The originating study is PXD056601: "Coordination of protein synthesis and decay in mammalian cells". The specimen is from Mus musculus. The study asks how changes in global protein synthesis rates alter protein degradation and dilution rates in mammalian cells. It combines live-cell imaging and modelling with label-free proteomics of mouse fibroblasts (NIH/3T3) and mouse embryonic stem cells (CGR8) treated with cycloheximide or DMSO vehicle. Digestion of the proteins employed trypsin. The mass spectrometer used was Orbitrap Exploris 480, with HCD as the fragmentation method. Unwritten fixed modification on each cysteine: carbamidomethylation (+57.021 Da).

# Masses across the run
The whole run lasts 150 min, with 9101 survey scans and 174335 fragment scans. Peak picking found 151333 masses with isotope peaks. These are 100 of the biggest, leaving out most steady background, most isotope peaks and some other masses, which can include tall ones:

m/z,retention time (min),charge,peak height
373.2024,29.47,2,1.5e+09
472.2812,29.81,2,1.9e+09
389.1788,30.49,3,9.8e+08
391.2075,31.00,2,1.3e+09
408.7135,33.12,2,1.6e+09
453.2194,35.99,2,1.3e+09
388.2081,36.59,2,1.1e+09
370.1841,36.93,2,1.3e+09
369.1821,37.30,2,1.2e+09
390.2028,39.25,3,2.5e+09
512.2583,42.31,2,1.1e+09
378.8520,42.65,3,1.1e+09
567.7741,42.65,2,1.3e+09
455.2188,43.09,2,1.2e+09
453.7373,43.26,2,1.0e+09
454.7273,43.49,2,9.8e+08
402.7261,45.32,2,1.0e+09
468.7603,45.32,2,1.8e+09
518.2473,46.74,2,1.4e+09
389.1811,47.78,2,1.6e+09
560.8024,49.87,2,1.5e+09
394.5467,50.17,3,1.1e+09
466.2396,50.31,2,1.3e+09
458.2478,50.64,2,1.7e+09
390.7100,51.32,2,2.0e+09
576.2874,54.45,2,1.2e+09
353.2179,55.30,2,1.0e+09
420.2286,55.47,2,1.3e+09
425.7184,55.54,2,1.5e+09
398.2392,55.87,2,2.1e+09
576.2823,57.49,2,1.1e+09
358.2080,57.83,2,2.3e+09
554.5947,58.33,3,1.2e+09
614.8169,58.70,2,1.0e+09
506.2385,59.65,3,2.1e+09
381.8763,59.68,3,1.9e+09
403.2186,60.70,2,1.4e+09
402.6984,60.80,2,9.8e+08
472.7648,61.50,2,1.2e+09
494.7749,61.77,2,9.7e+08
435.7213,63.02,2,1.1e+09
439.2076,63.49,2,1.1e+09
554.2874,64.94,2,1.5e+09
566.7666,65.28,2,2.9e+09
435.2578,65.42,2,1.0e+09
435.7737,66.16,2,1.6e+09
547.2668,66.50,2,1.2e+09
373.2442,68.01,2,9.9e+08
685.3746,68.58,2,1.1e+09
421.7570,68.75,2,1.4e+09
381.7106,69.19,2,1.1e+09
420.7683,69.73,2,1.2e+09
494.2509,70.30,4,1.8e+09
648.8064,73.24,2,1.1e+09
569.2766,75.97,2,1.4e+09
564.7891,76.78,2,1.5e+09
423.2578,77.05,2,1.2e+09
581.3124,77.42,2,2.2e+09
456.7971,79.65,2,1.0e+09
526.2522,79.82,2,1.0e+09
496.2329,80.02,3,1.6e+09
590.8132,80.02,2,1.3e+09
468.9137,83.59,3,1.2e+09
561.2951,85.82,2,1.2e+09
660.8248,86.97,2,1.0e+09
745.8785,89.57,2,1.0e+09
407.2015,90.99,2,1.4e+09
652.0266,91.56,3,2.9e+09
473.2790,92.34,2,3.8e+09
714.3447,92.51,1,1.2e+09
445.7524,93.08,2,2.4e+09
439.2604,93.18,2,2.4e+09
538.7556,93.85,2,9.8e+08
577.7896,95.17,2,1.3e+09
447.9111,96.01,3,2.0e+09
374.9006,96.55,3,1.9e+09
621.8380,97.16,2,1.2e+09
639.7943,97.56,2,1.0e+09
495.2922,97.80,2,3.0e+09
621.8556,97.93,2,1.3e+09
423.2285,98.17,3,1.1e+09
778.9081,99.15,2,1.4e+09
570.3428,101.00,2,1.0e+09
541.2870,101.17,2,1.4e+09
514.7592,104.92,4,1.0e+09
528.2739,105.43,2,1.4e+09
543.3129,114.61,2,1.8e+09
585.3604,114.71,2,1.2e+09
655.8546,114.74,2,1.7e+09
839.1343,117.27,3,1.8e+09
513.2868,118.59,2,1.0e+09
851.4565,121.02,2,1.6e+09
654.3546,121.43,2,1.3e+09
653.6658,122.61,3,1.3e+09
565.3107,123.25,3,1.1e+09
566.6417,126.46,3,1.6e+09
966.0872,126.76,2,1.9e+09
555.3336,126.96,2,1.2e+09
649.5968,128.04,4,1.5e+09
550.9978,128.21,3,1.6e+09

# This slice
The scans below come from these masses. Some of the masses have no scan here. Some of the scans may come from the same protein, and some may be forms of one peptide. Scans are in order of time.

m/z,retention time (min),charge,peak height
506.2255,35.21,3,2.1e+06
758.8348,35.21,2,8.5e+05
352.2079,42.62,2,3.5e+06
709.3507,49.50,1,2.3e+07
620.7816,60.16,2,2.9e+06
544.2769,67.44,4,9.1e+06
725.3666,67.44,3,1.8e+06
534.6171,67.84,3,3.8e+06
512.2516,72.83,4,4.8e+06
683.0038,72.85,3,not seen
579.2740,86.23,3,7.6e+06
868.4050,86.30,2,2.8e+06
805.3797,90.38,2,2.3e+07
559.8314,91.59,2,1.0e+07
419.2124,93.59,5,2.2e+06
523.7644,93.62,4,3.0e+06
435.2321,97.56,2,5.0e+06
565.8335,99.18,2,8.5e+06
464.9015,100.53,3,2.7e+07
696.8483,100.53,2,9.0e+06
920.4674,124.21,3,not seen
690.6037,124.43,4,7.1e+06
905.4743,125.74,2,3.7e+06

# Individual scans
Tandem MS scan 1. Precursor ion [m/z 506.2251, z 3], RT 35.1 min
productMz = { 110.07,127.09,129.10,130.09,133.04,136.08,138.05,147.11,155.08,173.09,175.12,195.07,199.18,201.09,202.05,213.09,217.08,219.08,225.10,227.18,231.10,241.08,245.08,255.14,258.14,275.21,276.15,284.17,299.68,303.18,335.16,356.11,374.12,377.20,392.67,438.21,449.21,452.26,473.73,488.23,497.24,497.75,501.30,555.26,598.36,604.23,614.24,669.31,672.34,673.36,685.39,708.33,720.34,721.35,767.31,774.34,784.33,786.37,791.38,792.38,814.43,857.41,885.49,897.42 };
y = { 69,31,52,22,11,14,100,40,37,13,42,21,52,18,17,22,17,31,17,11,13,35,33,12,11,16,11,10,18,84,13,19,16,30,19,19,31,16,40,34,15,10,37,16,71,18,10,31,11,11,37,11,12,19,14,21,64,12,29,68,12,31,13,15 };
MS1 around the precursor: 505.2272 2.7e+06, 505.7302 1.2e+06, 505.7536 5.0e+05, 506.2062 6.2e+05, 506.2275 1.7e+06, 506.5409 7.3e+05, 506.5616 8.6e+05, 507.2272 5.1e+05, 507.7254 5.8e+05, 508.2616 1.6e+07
Proposed peptide: EEDEEAESPPEKK (confidence 99%)
Source protein: Nuclear ubiquitous casein and cyclin-dependent kinase substrate 1 (Nucks1, Q80XU3)
Assignments: 147.11: y1 | 275.21: y2 | 501.30: y4 | 598.36: y5 | 299.68: y5²⁺ | 685.39: y6 | 814.43: y7 | 374.12: b3 | 129.10: y1-H2O | 130.09: y1-NH3 | 241.08: b2-H2O | 356.11: b3-H2O | 231.10: a2

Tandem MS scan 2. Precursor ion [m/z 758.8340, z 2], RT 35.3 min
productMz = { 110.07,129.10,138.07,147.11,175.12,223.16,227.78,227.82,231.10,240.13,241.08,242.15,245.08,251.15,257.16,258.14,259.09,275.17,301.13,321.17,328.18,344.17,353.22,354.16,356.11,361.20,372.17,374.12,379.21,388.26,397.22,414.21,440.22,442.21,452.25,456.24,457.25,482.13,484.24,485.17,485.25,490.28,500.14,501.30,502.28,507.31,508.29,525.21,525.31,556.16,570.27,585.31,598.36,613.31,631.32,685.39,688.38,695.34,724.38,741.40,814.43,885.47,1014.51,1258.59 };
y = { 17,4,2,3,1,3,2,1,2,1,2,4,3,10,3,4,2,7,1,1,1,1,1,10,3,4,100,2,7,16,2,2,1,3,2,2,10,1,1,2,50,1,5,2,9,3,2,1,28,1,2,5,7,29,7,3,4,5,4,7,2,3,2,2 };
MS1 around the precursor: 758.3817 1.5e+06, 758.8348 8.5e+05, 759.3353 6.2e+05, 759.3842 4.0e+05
The same neutral mass as scan 1, in a different charge state and at about the same time. Recurring here: scan 1's b3, y1, y4, y5, y6 and y7.
Proposed peptide: EEDEEAESPPEKK (confidence 90%)
Source protein: Nuclear ubiquitous casein and cyclin-dependent kinase substrate 1 (Nucks1, Q80XU3)
Assignments: 147.11: y1 | 501.30: y4 | 598.36: y5 | 685.39: y6 | 814.43: y7 | 885.47: y8 | 1014.51: y9 | 1258.59: y11 | 259.09: b2 | 374.12: b3 | 129.10: y1-H2O | 241.08: b2-H2O | 356.11: b3-H2O | 231.10: a2

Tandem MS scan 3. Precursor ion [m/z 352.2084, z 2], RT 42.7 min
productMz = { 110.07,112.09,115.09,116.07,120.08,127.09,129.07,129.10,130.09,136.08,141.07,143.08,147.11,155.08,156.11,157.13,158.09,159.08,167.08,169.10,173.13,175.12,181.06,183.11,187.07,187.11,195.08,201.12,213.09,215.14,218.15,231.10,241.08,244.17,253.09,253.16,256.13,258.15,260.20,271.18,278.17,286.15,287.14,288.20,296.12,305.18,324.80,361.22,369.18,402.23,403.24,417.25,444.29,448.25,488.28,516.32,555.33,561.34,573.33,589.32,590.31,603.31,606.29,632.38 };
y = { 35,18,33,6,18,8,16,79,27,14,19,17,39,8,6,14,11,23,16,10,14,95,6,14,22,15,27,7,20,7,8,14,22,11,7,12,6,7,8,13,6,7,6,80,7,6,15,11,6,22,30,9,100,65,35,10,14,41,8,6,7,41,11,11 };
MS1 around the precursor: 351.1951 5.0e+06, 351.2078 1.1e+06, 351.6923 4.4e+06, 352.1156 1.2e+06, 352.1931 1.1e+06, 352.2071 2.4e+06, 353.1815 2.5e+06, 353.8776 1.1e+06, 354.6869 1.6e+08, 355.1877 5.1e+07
Proposed peptide: AALSSVR (confidence 95%)
Source protein: Zinc finger CCCH domain-containing protein 11A (Zc3h11a, Q6NZF1)
Assignments: 175.12: y1 | 361.22: y3 | 448.25: y4 | 561.34: y5 | 632.38: y6 | 143.08: b2 | 158.09: y1-NH3 | 115.09: a2 | 112.09: Imm-R-NH3

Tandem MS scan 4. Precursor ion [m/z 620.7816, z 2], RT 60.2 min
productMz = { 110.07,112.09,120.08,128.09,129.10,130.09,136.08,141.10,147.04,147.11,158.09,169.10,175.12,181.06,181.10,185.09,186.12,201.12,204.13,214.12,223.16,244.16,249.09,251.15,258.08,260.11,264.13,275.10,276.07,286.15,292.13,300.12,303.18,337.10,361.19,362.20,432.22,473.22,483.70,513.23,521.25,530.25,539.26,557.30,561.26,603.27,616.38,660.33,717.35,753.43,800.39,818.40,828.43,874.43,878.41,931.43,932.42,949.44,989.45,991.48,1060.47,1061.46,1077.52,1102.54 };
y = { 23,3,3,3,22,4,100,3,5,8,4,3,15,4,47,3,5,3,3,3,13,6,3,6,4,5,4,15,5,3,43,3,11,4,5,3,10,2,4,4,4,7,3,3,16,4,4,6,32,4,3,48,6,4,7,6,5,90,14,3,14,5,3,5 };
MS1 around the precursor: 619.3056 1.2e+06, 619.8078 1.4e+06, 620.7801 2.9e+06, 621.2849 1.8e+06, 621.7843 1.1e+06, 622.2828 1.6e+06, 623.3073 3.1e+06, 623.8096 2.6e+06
Proposed peptide: YQMTGVEEGAR (confidence 99%)
Source protein: Disintegrin and metalloproteinase domain-containing protein 10 (Adam10, O35598)
Assignments: 175.12: y1 | 303.18: y3 | 432.22: y4 | 561.26: y5 | 660.33: y6 | 717.35: y7 | 818.40: y8 | 949.44: y9 | 539.26: y10²⁺ | 292.13: b2 | 158.09: y1-NH3 | 286.15: y3-NH3 | 800.39: y8-H2O | 931.43: y9-H2O | 932.42: y9-NH3 | 1060.47: y10-NH3 | 530.25: y10-H2O²⁺ | 275.10: b2-NH3 | 264.13: a2 | 260.11: internal QM | 112.09: Imm-R-NH3 | 136.08: Imm-Y

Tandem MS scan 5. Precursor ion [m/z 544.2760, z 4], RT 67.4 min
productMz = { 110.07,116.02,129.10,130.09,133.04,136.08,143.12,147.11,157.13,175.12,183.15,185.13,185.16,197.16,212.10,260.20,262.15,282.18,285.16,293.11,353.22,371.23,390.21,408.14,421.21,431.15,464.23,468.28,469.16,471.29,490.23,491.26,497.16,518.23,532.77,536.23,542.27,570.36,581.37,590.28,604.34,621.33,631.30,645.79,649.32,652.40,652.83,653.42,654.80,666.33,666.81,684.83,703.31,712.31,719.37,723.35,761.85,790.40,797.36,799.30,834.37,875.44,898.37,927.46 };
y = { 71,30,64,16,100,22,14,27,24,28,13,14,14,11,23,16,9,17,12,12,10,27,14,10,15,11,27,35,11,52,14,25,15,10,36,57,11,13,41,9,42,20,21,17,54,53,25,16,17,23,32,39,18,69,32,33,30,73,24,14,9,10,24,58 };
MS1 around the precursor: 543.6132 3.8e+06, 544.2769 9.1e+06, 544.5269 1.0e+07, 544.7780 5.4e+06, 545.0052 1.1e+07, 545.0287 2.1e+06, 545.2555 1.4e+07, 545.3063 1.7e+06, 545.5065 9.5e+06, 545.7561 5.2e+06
Proposed peptide: KLEPLAVDEDHHADLTQSR (confidence 99%)
Source protein: Deoxyhypusine synthase (Dhps, Q3TXU5)
Assignments: 175.12: y1 | 262.15: y2 | 390.21: y3 | 491.26: y4 | 604.34: y5 | 719.37: y6 | 790.40: y7 | 927.46: y8 | 464.23: y8²⁺ | 532.77: y9²⁺ | 590.28: y10²⁺ | 654.80: y11²⁺ | 712.31: y12²⁺ | 761.85: y13²⁺ | 797.36: y14²⁺ | 371.23: b3 | 468.28: b4 | 581.37: b5 | 652.40: b6 | 645.79: y11-H2O²⁺ | 703.31: y12-H2O²⁺ | 353.22: b3-H2O | 282.18: b5-H2O²⁺ | 157.13: internal LA-CO | 185.13: internal LA | 497.16: internal DEDH | 110.07: Imm-H
Further peaks fit a co-eluting peptide: KYEDICPSTHNM[Oxidation]DVPNIK (4+), giving 147.11: y1 | 260.20: y2 | 421.21: b3 | 471.29: y4 | 536.23: b4 | 570.36: y5 | 649.32: b5

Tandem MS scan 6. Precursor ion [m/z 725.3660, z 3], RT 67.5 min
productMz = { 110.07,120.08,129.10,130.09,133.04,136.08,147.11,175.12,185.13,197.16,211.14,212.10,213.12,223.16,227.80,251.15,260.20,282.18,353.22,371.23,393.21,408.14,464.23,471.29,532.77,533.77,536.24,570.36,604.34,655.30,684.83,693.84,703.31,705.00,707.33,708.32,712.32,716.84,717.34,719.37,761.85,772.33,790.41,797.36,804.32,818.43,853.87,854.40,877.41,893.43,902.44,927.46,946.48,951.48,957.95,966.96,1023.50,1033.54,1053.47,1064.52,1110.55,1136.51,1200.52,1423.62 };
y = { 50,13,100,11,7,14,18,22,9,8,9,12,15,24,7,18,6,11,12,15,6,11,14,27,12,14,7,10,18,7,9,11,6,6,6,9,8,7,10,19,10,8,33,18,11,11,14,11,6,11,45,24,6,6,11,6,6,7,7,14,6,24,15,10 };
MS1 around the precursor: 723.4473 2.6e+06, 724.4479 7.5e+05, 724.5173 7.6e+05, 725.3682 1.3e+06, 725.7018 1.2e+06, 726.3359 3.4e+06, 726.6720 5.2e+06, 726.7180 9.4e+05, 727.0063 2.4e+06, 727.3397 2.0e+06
The same neutral mass as scan 5, in a different charge state and at about the same time. Recurring here: scan 5's y6, y7, y8, y8²⁺, y9²⁺, y12²⁺, y13²⁺ and y14²⁺.
Proposed peptide: KLEPLAVDEDHHADLTQSR (confidence 99%)
Source protein: Deoxyhypusine synthase (Dhps, Q3TXU5)
Assignments: 175.12: y1 | 604.34: y5 | 719.37: y6 | 790.41: y7 | 927.46: y8 | 464.23: y8²⁺ | 1064.52: y9 | 532.77: y9²⁺ | 1423.62: y12 | 712.32: y12²⁺ | 761.85: y13²⁺ | 797.36: y14²⁺ | 902.44: y16²⁺ | 966.96: y17²⁺ | 1023.50: y18²⁺ | 371.23: b3 | 703.31: y12-H2O²⁺ | 893.43: y16-H2O²⁺ | 957.95: y17-H2O²⁺ | 353.22: b3-H2O | 282.18: b5-H2O²⁺ | 185.13: internal LA | 211.14: internal PL | 110.07: Imm-H

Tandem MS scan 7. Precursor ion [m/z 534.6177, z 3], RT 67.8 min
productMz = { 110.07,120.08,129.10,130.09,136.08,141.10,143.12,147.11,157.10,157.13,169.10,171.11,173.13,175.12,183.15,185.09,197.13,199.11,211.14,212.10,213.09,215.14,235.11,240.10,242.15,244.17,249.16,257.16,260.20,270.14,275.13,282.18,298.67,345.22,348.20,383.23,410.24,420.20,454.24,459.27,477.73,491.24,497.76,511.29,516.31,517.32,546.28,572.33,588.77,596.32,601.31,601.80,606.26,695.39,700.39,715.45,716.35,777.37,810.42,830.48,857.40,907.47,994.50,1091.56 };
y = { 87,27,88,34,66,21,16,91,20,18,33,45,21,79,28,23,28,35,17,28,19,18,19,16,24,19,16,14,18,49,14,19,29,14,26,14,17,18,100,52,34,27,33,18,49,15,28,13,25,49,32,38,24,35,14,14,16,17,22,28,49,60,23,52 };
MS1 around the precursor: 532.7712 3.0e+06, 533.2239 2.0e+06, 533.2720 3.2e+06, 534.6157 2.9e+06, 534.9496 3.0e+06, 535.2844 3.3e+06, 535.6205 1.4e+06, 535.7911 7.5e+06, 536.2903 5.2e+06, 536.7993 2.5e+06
Proposed peptide: TPALQPSPDVHNGLR (confidence 99%)
Source protein: Zinc finger CCCH domain-containing protein 11A (Zc3h11a, Q6NZF1)
Assignments: 175.12: y1 | 345.22: y3 | 459.27: y4 | 596.32: y5 | 298.67: y5²⁺ | 695.39: y6 | 348.20: y6²⁺ | 810.42: y7 | 907.47: y8 | 454.24: y8²⁺ | 994.50: y9 | 497.76: y9²⁺ | 1091.56: y10 | 546.28: y10²⁺ | 199.11: b2 | 270.14: b3 | 383.23: b4 | 511.29: b5 | 601.31: y11-H2O²⁺ | 601.80: y11-NH3²⁺ | 171.11: a2 | 242.15: a3 | 141.10: internal PA-CO | 157.10: internal PS-CO | 169.10: internal PA | 185.09: internal PS | 213.09: internal PD | 282.18: internal PAL | 410.24: internal PALQ | 110.07: Imm-H

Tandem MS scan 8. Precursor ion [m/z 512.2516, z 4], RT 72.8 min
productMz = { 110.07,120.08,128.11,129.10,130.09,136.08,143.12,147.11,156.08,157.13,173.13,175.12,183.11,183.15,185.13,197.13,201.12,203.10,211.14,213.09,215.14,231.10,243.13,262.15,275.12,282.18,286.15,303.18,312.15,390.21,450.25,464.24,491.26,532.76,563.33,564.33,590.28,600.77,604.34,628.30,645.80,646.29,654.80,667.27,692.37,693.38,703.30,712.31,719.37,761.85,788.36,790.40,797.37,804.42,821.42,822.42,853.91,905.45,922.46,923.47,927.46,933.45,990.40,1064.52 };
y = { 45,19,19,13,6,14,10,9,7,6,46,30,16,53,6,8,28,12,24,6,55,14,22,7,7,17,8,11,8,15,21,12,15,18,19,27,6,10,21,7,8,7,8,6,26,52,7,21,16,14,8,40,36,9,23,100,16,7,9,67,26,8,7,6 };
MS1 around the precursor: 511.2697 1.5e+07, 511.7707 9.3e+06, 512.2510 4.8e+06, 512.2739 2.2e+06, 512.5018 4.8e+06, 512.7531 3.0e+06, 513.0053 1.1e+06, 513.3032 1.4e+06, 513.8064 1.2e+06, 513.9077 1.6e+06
Compared with scan 5, this peptide measures about 128.10 Da lighter. Recurring here: that scan's y8, y8²⁺, y9²⁺, y10²⁺, y11²⁺, y12²⁺, y13²⁺ and y14²⁺. Moved by the same mass: scan 5's b3 to 243.13 (b2 here).
Proposed peptide: LEPLAVDEDHHADLTQSR (confidence 99%)
Source protein: Deoxyhypusine synthase (Dhps, Q3TXU5)
Assignments: 175.12: y1 | 262.15: y2 | 390.21: y3 | 491.26: y4 | 604.34: y5 | 719.37: y6 | 790.40: y7 | 927.46: y8 | 464.24: y8²⁺ | 1064.52: y9 | 532.76: y9²⁺ | 590.28: y10²⁺ | 654.80: y11²⁺ | 712.31: y12²⁺ | 761.85: y13²⁺ | 797.37: y14²⁺ | 853.91: y15²⁺ | 243.13: b2 | 645.80: y11-H2O²⁺ | 646.29: y11-NH3²⁺ | 703.30: y12-H2O²⁺ | 788.36: y14-H2O²⁺ | 215.14: a2 | 282.18: internal PLA | 110.07: Imm-H

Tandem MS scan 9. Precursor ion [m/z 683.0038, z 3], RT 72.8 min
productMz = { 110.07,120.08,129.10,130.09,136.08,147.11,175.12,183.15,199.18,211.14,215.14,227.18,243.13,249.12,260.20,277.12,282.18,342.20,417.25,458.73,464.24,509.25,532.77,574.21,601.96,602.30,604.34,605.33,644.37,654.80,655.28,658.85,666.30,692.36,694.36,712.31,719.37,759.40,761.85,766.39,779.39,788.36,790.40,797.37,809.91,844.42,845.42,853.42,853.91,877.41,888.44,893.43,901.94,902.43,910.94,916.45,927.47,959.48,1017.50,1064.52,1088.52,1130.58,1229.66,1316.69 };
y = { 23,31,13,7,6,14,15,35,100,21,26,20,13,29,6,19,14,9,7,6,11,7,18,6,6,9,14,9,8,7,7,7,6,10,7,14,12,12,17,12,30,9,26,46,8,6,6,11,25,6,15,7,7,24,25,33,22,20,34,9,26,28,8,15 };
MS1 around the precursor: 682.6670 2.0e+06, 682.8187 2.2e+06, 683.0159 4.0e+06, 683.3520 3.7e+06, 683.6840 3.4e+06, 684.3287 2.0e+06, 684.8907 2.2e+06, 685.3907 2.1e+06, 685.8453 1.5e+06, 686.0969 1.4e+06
Proposed peptide: LEPLAVDEDHHADLTQSR at M+1 (confidence 99%)
Source protein: Deoxyhypusine synthase (Dhps, Q3TXU5)
Assignments: 175.12: y1 | 604.34: y5 | 719.37: y6 | 790.40: y7 | 927.47: y8 | 464.24: y8²⁺ | 1064.52: y9 | 532.77: y9²⁺ | 654.80: y11²⁺ | 712.31: y12²⁺ | 761.85: y13²⁺ | 797.37: y14²⁺ | 853.91: y15²⁺ | 902.43: y16²⁺ | 601.96: y16³⁺ | 243.13: b2 | 788.36: y14-H2O²⁺ | 893.43: y16-H2O²⁺ | 215.14: a2 | 282.18: internal PLA | 110.07: Imm-H | 602.30: y16³⁺+i

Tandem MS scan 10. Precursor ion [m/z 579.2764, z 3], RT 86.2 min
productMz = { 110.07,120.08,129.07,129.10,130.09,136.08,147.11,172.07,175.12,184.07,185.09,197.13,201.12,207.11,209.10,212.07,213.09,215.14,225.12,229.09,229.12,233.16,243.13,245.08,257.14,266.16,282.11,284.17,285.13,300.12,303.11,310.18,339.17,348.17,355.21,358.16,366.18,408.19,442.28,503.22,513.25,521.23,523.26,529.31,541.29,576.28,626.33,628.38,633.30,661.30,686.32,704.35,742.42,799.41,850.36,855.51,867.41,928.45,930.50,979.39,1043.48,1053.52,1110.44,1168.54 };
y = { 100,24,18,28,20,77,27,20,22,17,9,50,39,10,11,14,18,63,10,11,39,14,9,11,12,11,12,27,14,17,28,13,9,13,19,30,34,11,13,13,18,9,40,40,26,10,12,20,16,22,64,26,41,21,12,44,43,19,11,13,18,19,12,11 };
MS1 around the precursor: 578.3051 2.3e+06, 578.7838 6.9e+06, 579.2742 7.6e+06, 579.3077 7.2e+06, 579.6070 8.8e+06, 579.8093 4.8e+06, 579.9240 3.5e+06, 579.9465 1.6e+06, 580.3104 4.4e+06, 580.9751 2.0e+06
Proposed peptide: EINNPDSVYYWAHK (confidence 99%)
Source protein: Deoxyhypusine synthase (Dhps, Q3TXU5)
Assignments: 147.11: y1 | 284.17: y2 | 355.21: y3 | 541.29: y4 | 704.35: y5 | 867.41: y6 | 1053.52: y8 | 1168.54: y9 | 633.30: y10²⁺ | 243.13: b2 | 129.10: y1-H2O | 130.09: y1-NH3 | 266.16: y2-H2O | 225.12: b2-H2O | 339.17: b3-H2O | 215.14: a2 | 282.11: internal PDS-H2O | 300.12: internal PDS | 110.07: Imm-H | 136.08: Imm-Y
Further peaks fit a co-eluting peptide: DLHFLMECNHEYK (3+), giving 229.12: b2 | 310.18: y2 | 366.18: b3 | 513.25: b4 | 576.28: y4 | 626.33: b5 | 850.36: y6 | 979.39: y7 | 1110.44: y8

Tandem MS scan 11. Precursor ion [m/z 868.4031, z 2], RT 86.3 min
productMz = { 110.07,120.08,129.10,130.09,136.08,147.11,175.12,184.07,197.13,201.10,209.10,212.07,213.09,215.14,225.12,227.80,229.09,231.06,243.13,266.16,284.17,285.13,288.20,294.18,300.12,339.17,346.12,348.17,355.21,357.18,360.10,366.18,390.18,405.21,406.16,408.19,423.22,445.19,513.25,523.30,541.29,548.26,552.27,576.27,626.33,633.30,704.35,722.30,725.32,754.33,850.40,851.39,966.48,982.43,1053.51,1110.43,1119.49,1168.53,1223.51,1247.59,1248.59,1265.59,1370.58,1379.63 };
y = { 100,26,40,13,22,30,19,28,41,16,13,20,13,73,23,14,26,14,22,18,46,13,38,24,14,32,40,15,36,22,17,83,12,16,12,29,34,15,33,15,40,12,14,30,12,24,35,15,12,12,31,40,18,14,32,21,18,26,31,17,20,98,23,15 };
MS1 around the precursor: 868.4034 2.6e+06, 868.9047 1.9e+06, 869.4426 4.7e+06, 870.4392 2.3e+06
Same neutral mass as scan 10, in a different charge state and at about the same time. Shared peaks include scan 10's y1, y2, y3, y4, y5, y8, y9 and y10²⁺.
Proposed peptide: EINNPDSVYYWAHK (confidence 99%)
Source protein: Deoxyhypusine synthase (Dhps, Q3TXU5)
Assignments: 147.11: y1 | 284.17: y2 | 355.21: y3 | 541.29: y4 | 704.35: y5 | 966.48: y7 | 1053.51: y8 | 1168.53: y9 | 1265.59: y10 | 633.30: y10²⁺ | 1379.63: y11 | 243.13: b2 | 357.18: b3 | 129.10: y1-H2O | 130.09: y1-NH3 | 266.16: y2-H2O | 576.27: y9-NH3²⁺ | 1247.59: y10-H2O | 225.12: b2-H2O | 339.17: b3-H2O | 851.39: b8-H2O | 215.14: a2 | 201.10: internal NN-CO | 209.10: internal AH | 213.09: internal PD | 229.09: internal NN | 300.12: internal PDS | 725.32: internal PDSVYY | 110.07: Imm-H | 136.08: Imm-Y | 1248.59: y10-H2O+i

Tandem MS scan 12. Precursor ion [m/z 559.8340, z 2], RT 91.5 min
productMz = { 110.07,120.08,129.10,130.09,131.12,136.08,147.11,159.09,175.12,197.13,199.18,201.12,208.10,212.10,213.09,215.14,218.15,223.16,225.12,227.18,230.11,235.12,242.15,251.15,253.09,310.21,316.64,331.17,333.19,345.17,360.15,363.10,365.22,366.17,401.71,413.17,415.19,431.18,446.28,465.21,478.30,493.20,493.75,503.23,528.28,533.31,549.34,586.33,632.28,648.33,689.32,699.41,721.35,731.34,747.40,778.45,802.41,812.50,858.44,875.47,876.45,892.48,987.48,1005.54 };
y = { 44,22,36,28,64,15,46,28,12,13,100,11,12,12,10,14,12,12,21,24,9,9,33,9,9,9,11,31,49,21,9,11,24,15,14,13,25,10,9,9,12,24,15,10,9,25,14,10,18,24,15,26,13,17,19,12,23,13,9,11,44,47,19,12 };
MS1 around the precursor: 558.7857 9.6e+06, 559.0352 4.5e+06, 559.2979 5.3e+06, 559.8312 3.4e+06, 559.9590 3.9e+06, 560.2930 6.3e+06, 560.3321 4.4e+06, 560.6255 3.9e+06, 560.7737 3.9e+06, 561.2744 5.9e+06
Proposed peptide: LINTQAIFAK (confidence 99%)
Source protein: Deoxyhypusine synthase (Dhps, Q3TXU5)
Assignments: 147.11: y1 | 218.15: y2 | 365.22: y3 | 478.30: y4 | 549.34: y5 | 778.45: y7 | 892.48: y8 | 227.18: b2 | 129.10: y1-H2O | 130.09: y1-NH3 | 201.12: y2-NH3 | 875.47: y8-NH3 | 199.18: a2 | 415.19: internal NTQA | 120.08: Imm-F
Further peaks fit a co-eluting peptide: DHLHEVLLCSDLVK (3+), giving 253.09: b2 | 366.17: b3 | 503.23: b4 | 632.28: b5 | 721.35: y6 | 731.34: b6

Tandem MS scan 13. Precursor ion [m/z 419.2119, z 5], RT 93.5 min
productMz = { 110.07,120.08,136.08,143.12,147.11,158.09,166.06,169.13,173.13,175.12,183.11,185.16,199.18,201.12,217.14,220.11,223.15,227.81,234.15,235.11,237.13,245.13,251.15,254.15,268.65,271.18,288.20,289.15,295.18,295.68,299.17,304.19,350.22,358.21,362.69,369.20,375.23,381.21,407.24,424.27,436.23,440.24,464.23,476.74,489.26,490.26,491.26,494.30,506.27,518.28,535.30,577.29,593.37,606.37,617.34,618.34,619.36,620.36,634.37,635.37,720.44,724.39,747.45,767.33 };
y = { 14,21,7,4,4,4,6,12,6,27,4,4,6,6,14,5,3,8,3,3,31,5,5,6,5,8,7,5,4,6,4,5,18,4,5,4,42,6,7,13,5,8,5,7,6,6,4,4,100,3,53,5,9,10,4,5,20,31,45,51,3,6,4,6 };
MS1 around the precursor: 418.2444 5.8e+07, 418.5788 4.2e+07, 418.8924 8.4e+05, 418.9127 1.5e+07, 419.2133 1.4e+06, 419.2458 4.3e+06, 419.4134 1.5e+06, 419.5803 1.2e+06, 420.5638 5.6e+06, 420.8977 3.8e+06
Proposed peptide: AVSHEDQFLLLDFHAHGR (confidence 90%)
Source protein: Disintegrin and metalloproteinase domain-containing protein 10 (Adam10, O35598)
Assignments: 175.12: y1 | 369.20: y3 | 440.24: y4 | 577.29: y5 | 289.15: y5²⁺ | 362.69: y6²⁺ | 476.74: y8²⁺ | 767.33: b7 | 158.09: y1-NH3 | 143.12: a2 | 110.07: Imm-H | 120.08: Imm-F
Further peaks fit a co-eluting peptide: VHIGQVIMSIR (3+), giving 237.13: b2 | 288.20: y2 | 350.22: b3 | 375.23: y3 | 407.24: b4 | 506.27: y4 | 535.30: b5 | 619.36: y5 | 634.37: b6 | 747.45: b7

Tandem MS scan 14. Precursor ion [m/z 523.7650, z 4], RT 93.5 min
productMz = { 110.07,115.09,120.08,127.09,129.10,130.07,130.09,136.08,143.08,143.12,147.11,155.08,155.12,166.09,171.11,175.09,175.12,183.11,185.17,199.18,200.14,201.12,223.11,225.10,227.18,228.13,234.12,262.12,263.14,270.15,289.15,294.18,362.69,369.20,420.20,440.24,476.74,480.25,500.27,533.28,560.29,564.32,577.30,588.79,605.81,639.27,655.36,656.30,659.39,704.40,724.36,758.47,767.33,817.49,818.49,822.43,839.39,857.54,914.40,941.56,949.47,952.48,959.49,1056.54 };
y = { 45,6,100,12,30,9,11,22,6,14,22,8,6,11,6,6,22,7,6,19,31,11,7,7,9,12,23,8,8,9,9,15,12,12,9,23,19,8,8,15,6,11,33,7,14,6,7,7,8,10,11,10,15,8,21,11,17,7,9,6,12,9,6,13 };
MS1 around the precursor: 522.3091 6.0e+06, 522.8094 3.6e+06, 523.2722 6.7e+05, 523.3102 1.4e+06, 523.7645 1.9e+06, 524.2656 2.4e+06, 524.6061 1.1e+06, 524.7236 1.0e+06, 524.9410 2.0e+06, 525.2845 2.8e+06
The same neutral mass as scan 13, at another charge and at about the same time. Recurring here: scan 13's b7, y1, y3, y4, y5, y5²⁺, y6²⁺ and y8²⁺.
Proposed peptide: AVSHEDQFLLLDFHAHGR (confidence 99%)
Source protein: Disintegrin and metalloproteinase domain-containing protein 10 (Adam10, O35598)
Assignments: 175.12: y1 | 369.20: y3 | 440.24: y4 | 577.30: y5 | 289.15: y5²⁺ | 724.36: y6 | 362.69: y6²⁺ | 839.39: y7 | 420.20: y7²⁺ | 952.48: y8 | 476.74: y8²⁺ | 533.28: y9²⁺ | 171.11: b2 | 639.27: b6 | 767.33: b7 | 914.40: b8 | 143.12: a2 | 199.18: internal LL-CO | 225.10: internal SH | 227.18: internal LL | 110.07: Imm-H | 120.08: Imm-F

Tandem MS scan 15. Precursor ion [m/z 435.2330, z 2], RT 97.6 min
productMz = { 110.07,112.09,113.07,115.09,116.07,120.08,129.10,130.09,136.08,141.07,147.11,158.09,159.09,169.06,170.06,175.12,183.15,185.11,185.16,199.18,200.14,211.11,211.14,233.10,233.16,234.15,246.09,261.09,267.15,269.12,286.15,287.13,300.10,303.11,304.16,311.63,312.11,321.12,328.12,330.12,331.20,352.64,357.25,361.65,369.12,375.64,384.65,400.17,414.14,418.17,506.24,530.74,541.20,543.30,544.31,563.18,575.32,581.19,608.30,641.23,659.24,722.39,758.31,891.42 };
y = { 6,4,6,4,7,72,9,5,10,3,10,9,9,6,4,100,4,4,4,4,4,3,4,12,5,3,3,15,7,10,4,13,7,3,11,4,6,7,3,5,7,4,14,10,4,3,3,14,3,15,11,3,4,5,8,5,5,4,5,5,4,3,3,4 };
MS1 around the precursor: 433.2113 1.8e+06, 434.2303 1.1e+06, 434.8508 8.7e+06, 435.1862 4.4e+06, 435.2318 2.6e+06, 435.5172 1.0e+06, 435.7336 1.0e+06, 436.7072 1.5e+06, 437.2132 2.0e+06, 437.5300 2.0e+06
Proposed peptide: FFSMPLK (confidence 95%)
Source protein: U6 snRNA phosphodiesterase 1 (Usb1, Q91W78)
Assignments: 147.11: y1 | 357.25: y3 | 575.32: y5 | 722.39: y6 | 129.10: y1-H2O | 130.09: y1-NH3 | 267.15: a2 | 120.08: Imm-F

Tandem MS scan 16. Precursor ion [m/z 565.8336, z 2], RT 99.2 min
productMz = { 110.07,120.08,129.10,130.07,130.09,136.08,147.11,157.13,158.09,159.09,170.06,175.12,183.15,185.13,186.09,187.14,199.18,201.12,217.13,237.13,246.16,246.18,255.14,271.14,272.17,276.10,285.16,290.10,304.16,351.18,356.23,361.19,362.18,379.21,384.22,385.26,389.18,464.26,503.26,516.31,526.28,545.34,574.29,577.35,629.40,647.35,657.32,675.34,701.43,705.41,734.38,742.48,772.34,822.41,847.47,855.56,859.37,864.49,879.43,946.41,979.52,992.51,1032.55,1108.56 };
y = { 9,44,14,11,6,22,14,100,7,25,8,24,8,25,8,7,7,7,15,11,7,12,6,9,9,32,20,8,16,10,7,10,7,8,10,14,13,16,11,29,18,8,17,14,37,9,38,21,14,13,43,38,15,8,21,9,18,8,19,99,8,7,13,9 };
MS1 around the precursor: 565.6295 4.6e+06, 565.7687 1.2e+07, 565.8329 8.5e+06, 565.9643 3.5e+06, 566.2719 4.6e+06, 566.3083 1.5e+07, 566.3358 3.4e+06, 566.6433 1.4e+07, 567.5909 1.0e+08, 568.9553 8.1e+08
Proposed peptide: SGMIILGGGVVK (confidence 99%)
Source protein: Deoxyhypusine synthase (Dhps, Q3TXU5)
Assignments: 147.11: y1 | 246.18: y2 | 516.31: y6 | 629.40: y7 | 742.48: y8 | 855.56: y9 | 276.10: b3 | 389.18: b4 | 129.10: y1-H2O | 130.09: y1-NH3 | 361.19: a4
Further peaks fit a co-eluting peptide: AISSDMFFGR (2+), giving 175.12: y1 | 185.13: b2 | 379.21: y3 | 526.28: y4 | 657.32: y5 | 772.34: y6 | 859.37: y7 | 946.41: y8

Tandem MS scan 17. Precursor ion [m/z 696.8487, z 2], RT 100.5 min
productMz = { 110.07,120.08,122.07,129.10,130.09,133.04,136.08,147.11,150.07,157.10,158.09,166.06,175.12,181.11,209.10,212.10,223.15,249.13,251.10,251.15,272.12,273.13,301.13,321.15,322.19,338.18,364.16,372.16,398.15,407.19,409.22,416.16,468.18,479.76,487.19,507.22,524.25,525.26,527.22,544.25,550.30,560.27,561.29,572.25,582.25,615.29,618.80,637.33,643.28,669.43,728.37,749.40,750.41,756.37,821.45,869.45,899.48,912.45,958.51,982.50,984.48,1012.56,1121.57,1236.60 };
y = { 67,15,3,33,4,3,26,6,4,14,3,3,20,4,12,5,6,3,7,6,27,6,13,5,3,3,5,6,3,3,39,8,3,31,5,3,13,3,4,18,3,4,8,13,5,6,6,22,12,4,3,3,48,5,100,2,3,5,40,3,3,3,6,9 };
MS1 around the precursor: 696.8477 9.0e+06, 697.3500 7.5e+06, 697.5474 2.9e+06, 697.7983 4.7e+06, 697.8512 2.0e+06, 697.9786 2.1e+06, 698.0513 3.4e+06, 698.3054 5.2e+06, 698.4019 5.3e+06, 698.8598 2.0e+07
Proposed peptide: GVDYHALLDAYR (confidence 99%)
Source protein: Deoxyhypusine synthase (Dhps, Q3TXU5)
Assignments: 175.12: y1 | 338.18: y2 | 409.22: y3 | 524.25: y4 | 637.33: y5 | 750.41: y6 | 821.45: y7 | 958.51: y8 | 479.76: y8²⁺ | 1121.57: y9 | 561.29: y9²⁺ | 1236.60: y10 | 618.80: y10²⁺ | 157.10: b2 | 272.12: b3 | 572.25: b5 | 643.28: b6 | 756.37: b7 | 869.45: b8 | 984.48: b9 | 158.09: y1-NH3 | 321.15: y2-NH3 | 507.22: y4-NH3 | 129.10: a2 | 544.25: a5 | 615.29: a6 | 728.37: a7 | 181.11: internal HA-CO | 209.10: internal HA | 273.13: internal YH-CO | 301.13: internal YH | 322.19: internal HAL | 372.16: internal YHA | 416.16: internal DYH | 487.19: internal DYHA | 110.07: Imm-H | 136.08: Imm-Y

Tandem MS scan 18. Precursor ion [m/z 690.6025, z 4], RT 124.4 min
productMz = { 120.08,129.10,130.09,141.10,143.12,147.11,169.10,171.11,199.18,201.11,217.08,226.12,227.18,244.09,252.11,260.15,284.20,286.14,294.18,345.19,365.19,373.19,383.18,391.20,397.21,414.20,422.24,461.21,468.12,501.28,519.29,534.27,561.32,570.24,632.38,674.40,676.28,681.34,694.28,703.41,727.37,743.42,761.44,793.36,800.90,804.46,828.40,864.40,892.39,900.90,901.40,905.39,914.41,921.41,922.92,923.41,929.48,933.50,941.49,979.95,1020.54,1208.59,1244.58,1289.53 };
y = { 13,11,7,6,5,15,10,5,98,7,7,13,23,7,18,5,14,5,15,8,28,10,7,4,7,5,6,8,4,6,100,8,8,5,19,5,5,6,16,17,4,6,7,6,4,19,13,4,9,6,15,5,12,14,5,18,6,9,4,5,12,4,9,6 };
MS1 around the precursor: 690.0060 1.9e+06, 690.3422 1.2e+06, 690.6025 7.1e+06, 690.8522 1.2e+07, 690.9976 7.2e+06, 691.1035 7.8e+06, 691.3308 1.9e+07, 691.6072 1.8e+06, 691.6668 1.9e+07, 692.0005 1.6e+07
Proposed peptide: NHIPVLSPALTDGSLGDMIFFHSYK (confidence 99%)
Source protein: Deoxyhypusine synthase (Dhps, Q3TXU5)
Assignments: 147.11: y1 | 397.21: y3 | 534.27: y4 | 681.34: y5 | 828.40: y6 | 941.49: y7 | 1244.58: y10 | 252.11: b2 | 365.19: b3 | 561.32: b5 | 674.40: b6 | 761.44: b7 | 129.10: y1-H2O | 130.09: y1-NH3 | 743.42: b7-H2O | 286.14: internal LGD | 120.08: Imm-F

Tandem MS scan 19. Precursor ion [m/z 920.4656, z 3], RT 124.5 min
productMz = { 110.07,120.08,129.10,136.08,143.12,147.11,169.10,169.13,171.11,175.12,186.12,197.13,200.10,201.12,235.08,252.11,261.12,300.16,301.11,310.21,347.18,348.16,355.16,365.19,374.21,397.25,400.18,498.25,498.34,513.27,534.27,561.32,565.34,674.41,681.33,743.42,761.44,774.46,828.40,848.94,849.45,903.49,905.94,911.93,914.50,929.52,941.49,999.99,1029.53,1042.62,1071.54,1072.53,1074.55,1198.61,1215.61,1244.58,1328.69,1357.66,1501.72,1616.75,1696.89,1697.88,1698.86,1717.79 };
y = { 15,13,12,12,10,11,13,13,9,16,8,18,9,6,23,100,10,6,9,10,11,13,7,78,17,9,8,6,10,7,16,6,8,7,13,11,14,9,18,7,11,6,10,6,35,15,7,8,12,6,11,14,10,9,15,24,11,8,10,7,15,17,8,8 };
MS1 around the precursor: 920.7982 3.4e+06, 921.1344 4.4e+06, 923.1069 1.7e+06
Same neutral mass as scan 18, at another charge and at about the same time. The peaks in common include scan 18's b5, b7, y1, y4, y5, y6, y7 and y10.
Proposed peptide: NHIPVLSPALTDGSLGDMIFFHSYK (confidence 99%)
Source protein: Deoxyhypusine synthase (Dhps, Q3TXU5)
Assignments: 147.11: y1 | 534.27: y4 | 681.33: y5 | 828.40: y6 | 941.49: y7 | 1072.53: y8 | 1244.58: y10 | 1357.66: y11 | 1501.72: y13 | 1616.75: y14 | 1717.79: y15 | 999.99: y18²⁺ | 252.11: b2 | 365.19: b3 | 561.32: b5 | 761.44: b7 | 929.52: b9 | 1042.62: b10 | 129.10: y1-H2O | 235.08: b2-NH3 | 347.18: b3-H2O | 348.16: b3-NH3 | 743.42: b7-H2O | 143.12: internal LG-CO | 169.10: internal PA | 169.13: internal PV-CO | 171.11: internal LG | 197.13: internal PV | 201.12: internal LS | 310.21: internal IPV | 397.25: internal PVLS | 498.25: internal PALTD | 565.34: internal PVLSPA | 110.07: Imm-H | 120.08: Imm-F | 136.08: Imm-Y

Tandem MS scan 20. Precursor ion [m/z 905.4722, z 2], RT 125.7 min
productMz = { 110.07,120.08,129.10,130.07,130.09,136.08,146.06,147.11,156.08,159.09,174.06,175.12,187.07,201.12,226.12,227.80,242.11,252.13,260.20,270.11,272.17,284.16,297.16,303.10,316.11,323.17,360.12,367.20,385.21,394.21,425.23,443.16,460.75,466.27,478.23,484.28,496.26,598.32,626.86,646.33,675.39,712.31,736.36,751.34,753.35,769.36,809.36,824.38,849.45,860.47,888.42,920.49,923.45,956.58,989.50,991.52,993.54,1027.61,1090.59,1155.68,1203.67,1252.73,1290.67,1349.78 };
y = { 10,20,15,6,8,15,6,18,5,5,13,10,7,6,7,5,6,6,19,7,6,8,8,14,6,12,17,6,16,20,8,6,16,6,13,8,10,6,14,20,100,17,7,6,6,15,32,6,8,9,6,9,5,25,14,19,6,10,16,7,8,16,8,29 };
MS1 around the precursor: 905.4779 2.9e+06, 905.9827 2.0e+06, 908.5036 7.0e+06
Proposed peptide: [Acetyl]-MEGTPPGAAPSSALAAVLK (confidence 99%)
Source protein: Deoxyhypusine synthase (Dhps, Q3TXU5)
Assignments: 147.11: y1 | 260.20: y2 | 956.58: y10 | 1027.61: y11 | 1155.68: y13 | 1252.73: y14 | 626.86: y14²⁺ | 1349.78: y15 | 675.39: y15²⁺ | 174.06: b1 | 303.10: b2 | 360.12: b3 | 712.31: b7 | 129.10: y1-H2O | 130.09: y1-NH3 | 443.16: b4-H2O | 146.06: a1 | 226.12: internal PGA | 252.13: internal PPG | 297.16: internal PGAA | 323.17: internal PPGA | 394.21: internal PPGAA

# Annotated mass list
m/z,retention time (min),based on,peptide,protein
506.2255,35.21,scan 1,EEDEEAESPPEKK,Nucks1
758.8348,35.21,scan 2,EEDEEAESPPEKK,Nucks1
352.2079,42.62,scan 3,AALSSVR,Zc3h11a
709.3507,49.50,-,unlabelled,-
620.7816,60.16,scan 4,YQMTGVEEGAR,Adam10
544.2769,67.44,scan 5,KLEPLAVDEDHHADLTQSR,Dhps
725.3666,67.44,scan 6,KLEPLAVDEDHHADLTQSR,Dhps
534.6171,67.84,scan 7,TPALQPSPDVHNGLR,Zc3h11a
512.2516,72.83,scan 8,LEPLAVDEDHHADLTQSR,Dhps
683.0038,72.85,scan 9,LEPLAVDEDHHADLTQSR at M+1,Dhps
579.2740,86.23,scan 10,EINNPDSVYYWAHK,Dhps
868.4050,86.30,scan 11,EINNPDSVYYWAHK,Dhps
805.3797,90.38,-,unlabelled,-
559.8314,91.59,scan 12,LINTQAIFAK,Dhps
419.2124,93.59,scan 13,AVSHEDQFLLLDFHAHGR,Adam10
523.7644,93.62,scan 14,AVSHEDQFLLLDFHAHGR,Adam10
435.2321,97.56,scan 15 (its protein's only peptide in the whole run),FFSMPLK,Usb1 (rests on one peptide)
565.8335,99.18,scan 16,SGMIILGGGVVK,Dhps
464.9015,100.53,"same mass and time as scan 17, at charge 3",GVDYHALLDAYR,Dhps
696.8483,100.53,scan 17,GVDYHALLDAYR,Dhps
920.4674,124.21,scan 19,NHIPVLSPALTDGSLGDMIFFHSYK,Dhps
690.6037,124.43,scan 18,NHIPVLSPALTDGSLGDMIFFHSYK,Dhps
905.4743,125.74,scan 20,[Acetyl]-MEGTPPGAAPSSALAAVLK,Dhps

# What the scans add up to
- Scans 3 and 7: 2 peptides of Zinc finger CCCH domain-containing protein 11A (Zc3h11a, Q6NZF1). These scans cover residues 179-193 and 558-564 of its 792 residues.
- Scans 4, 13 and 14: 2 peptides of Disintegrin and metalloproteinase domain-containing protein 10 (Adam10, O35598). These scans cover residues 52-69 and 185-195 of its 749 residues.
- Scans 5, 6, 8, 9, 10, 11, 12, 16, 17, 18, 19 and 20: 8 peptides of Deoxyhypusine synthase (Dhps, Q3TXU5). These scans cover residues 1-19, 39-50, 73-91, 213-251, 265-274 and 276-287 of its 369 residues.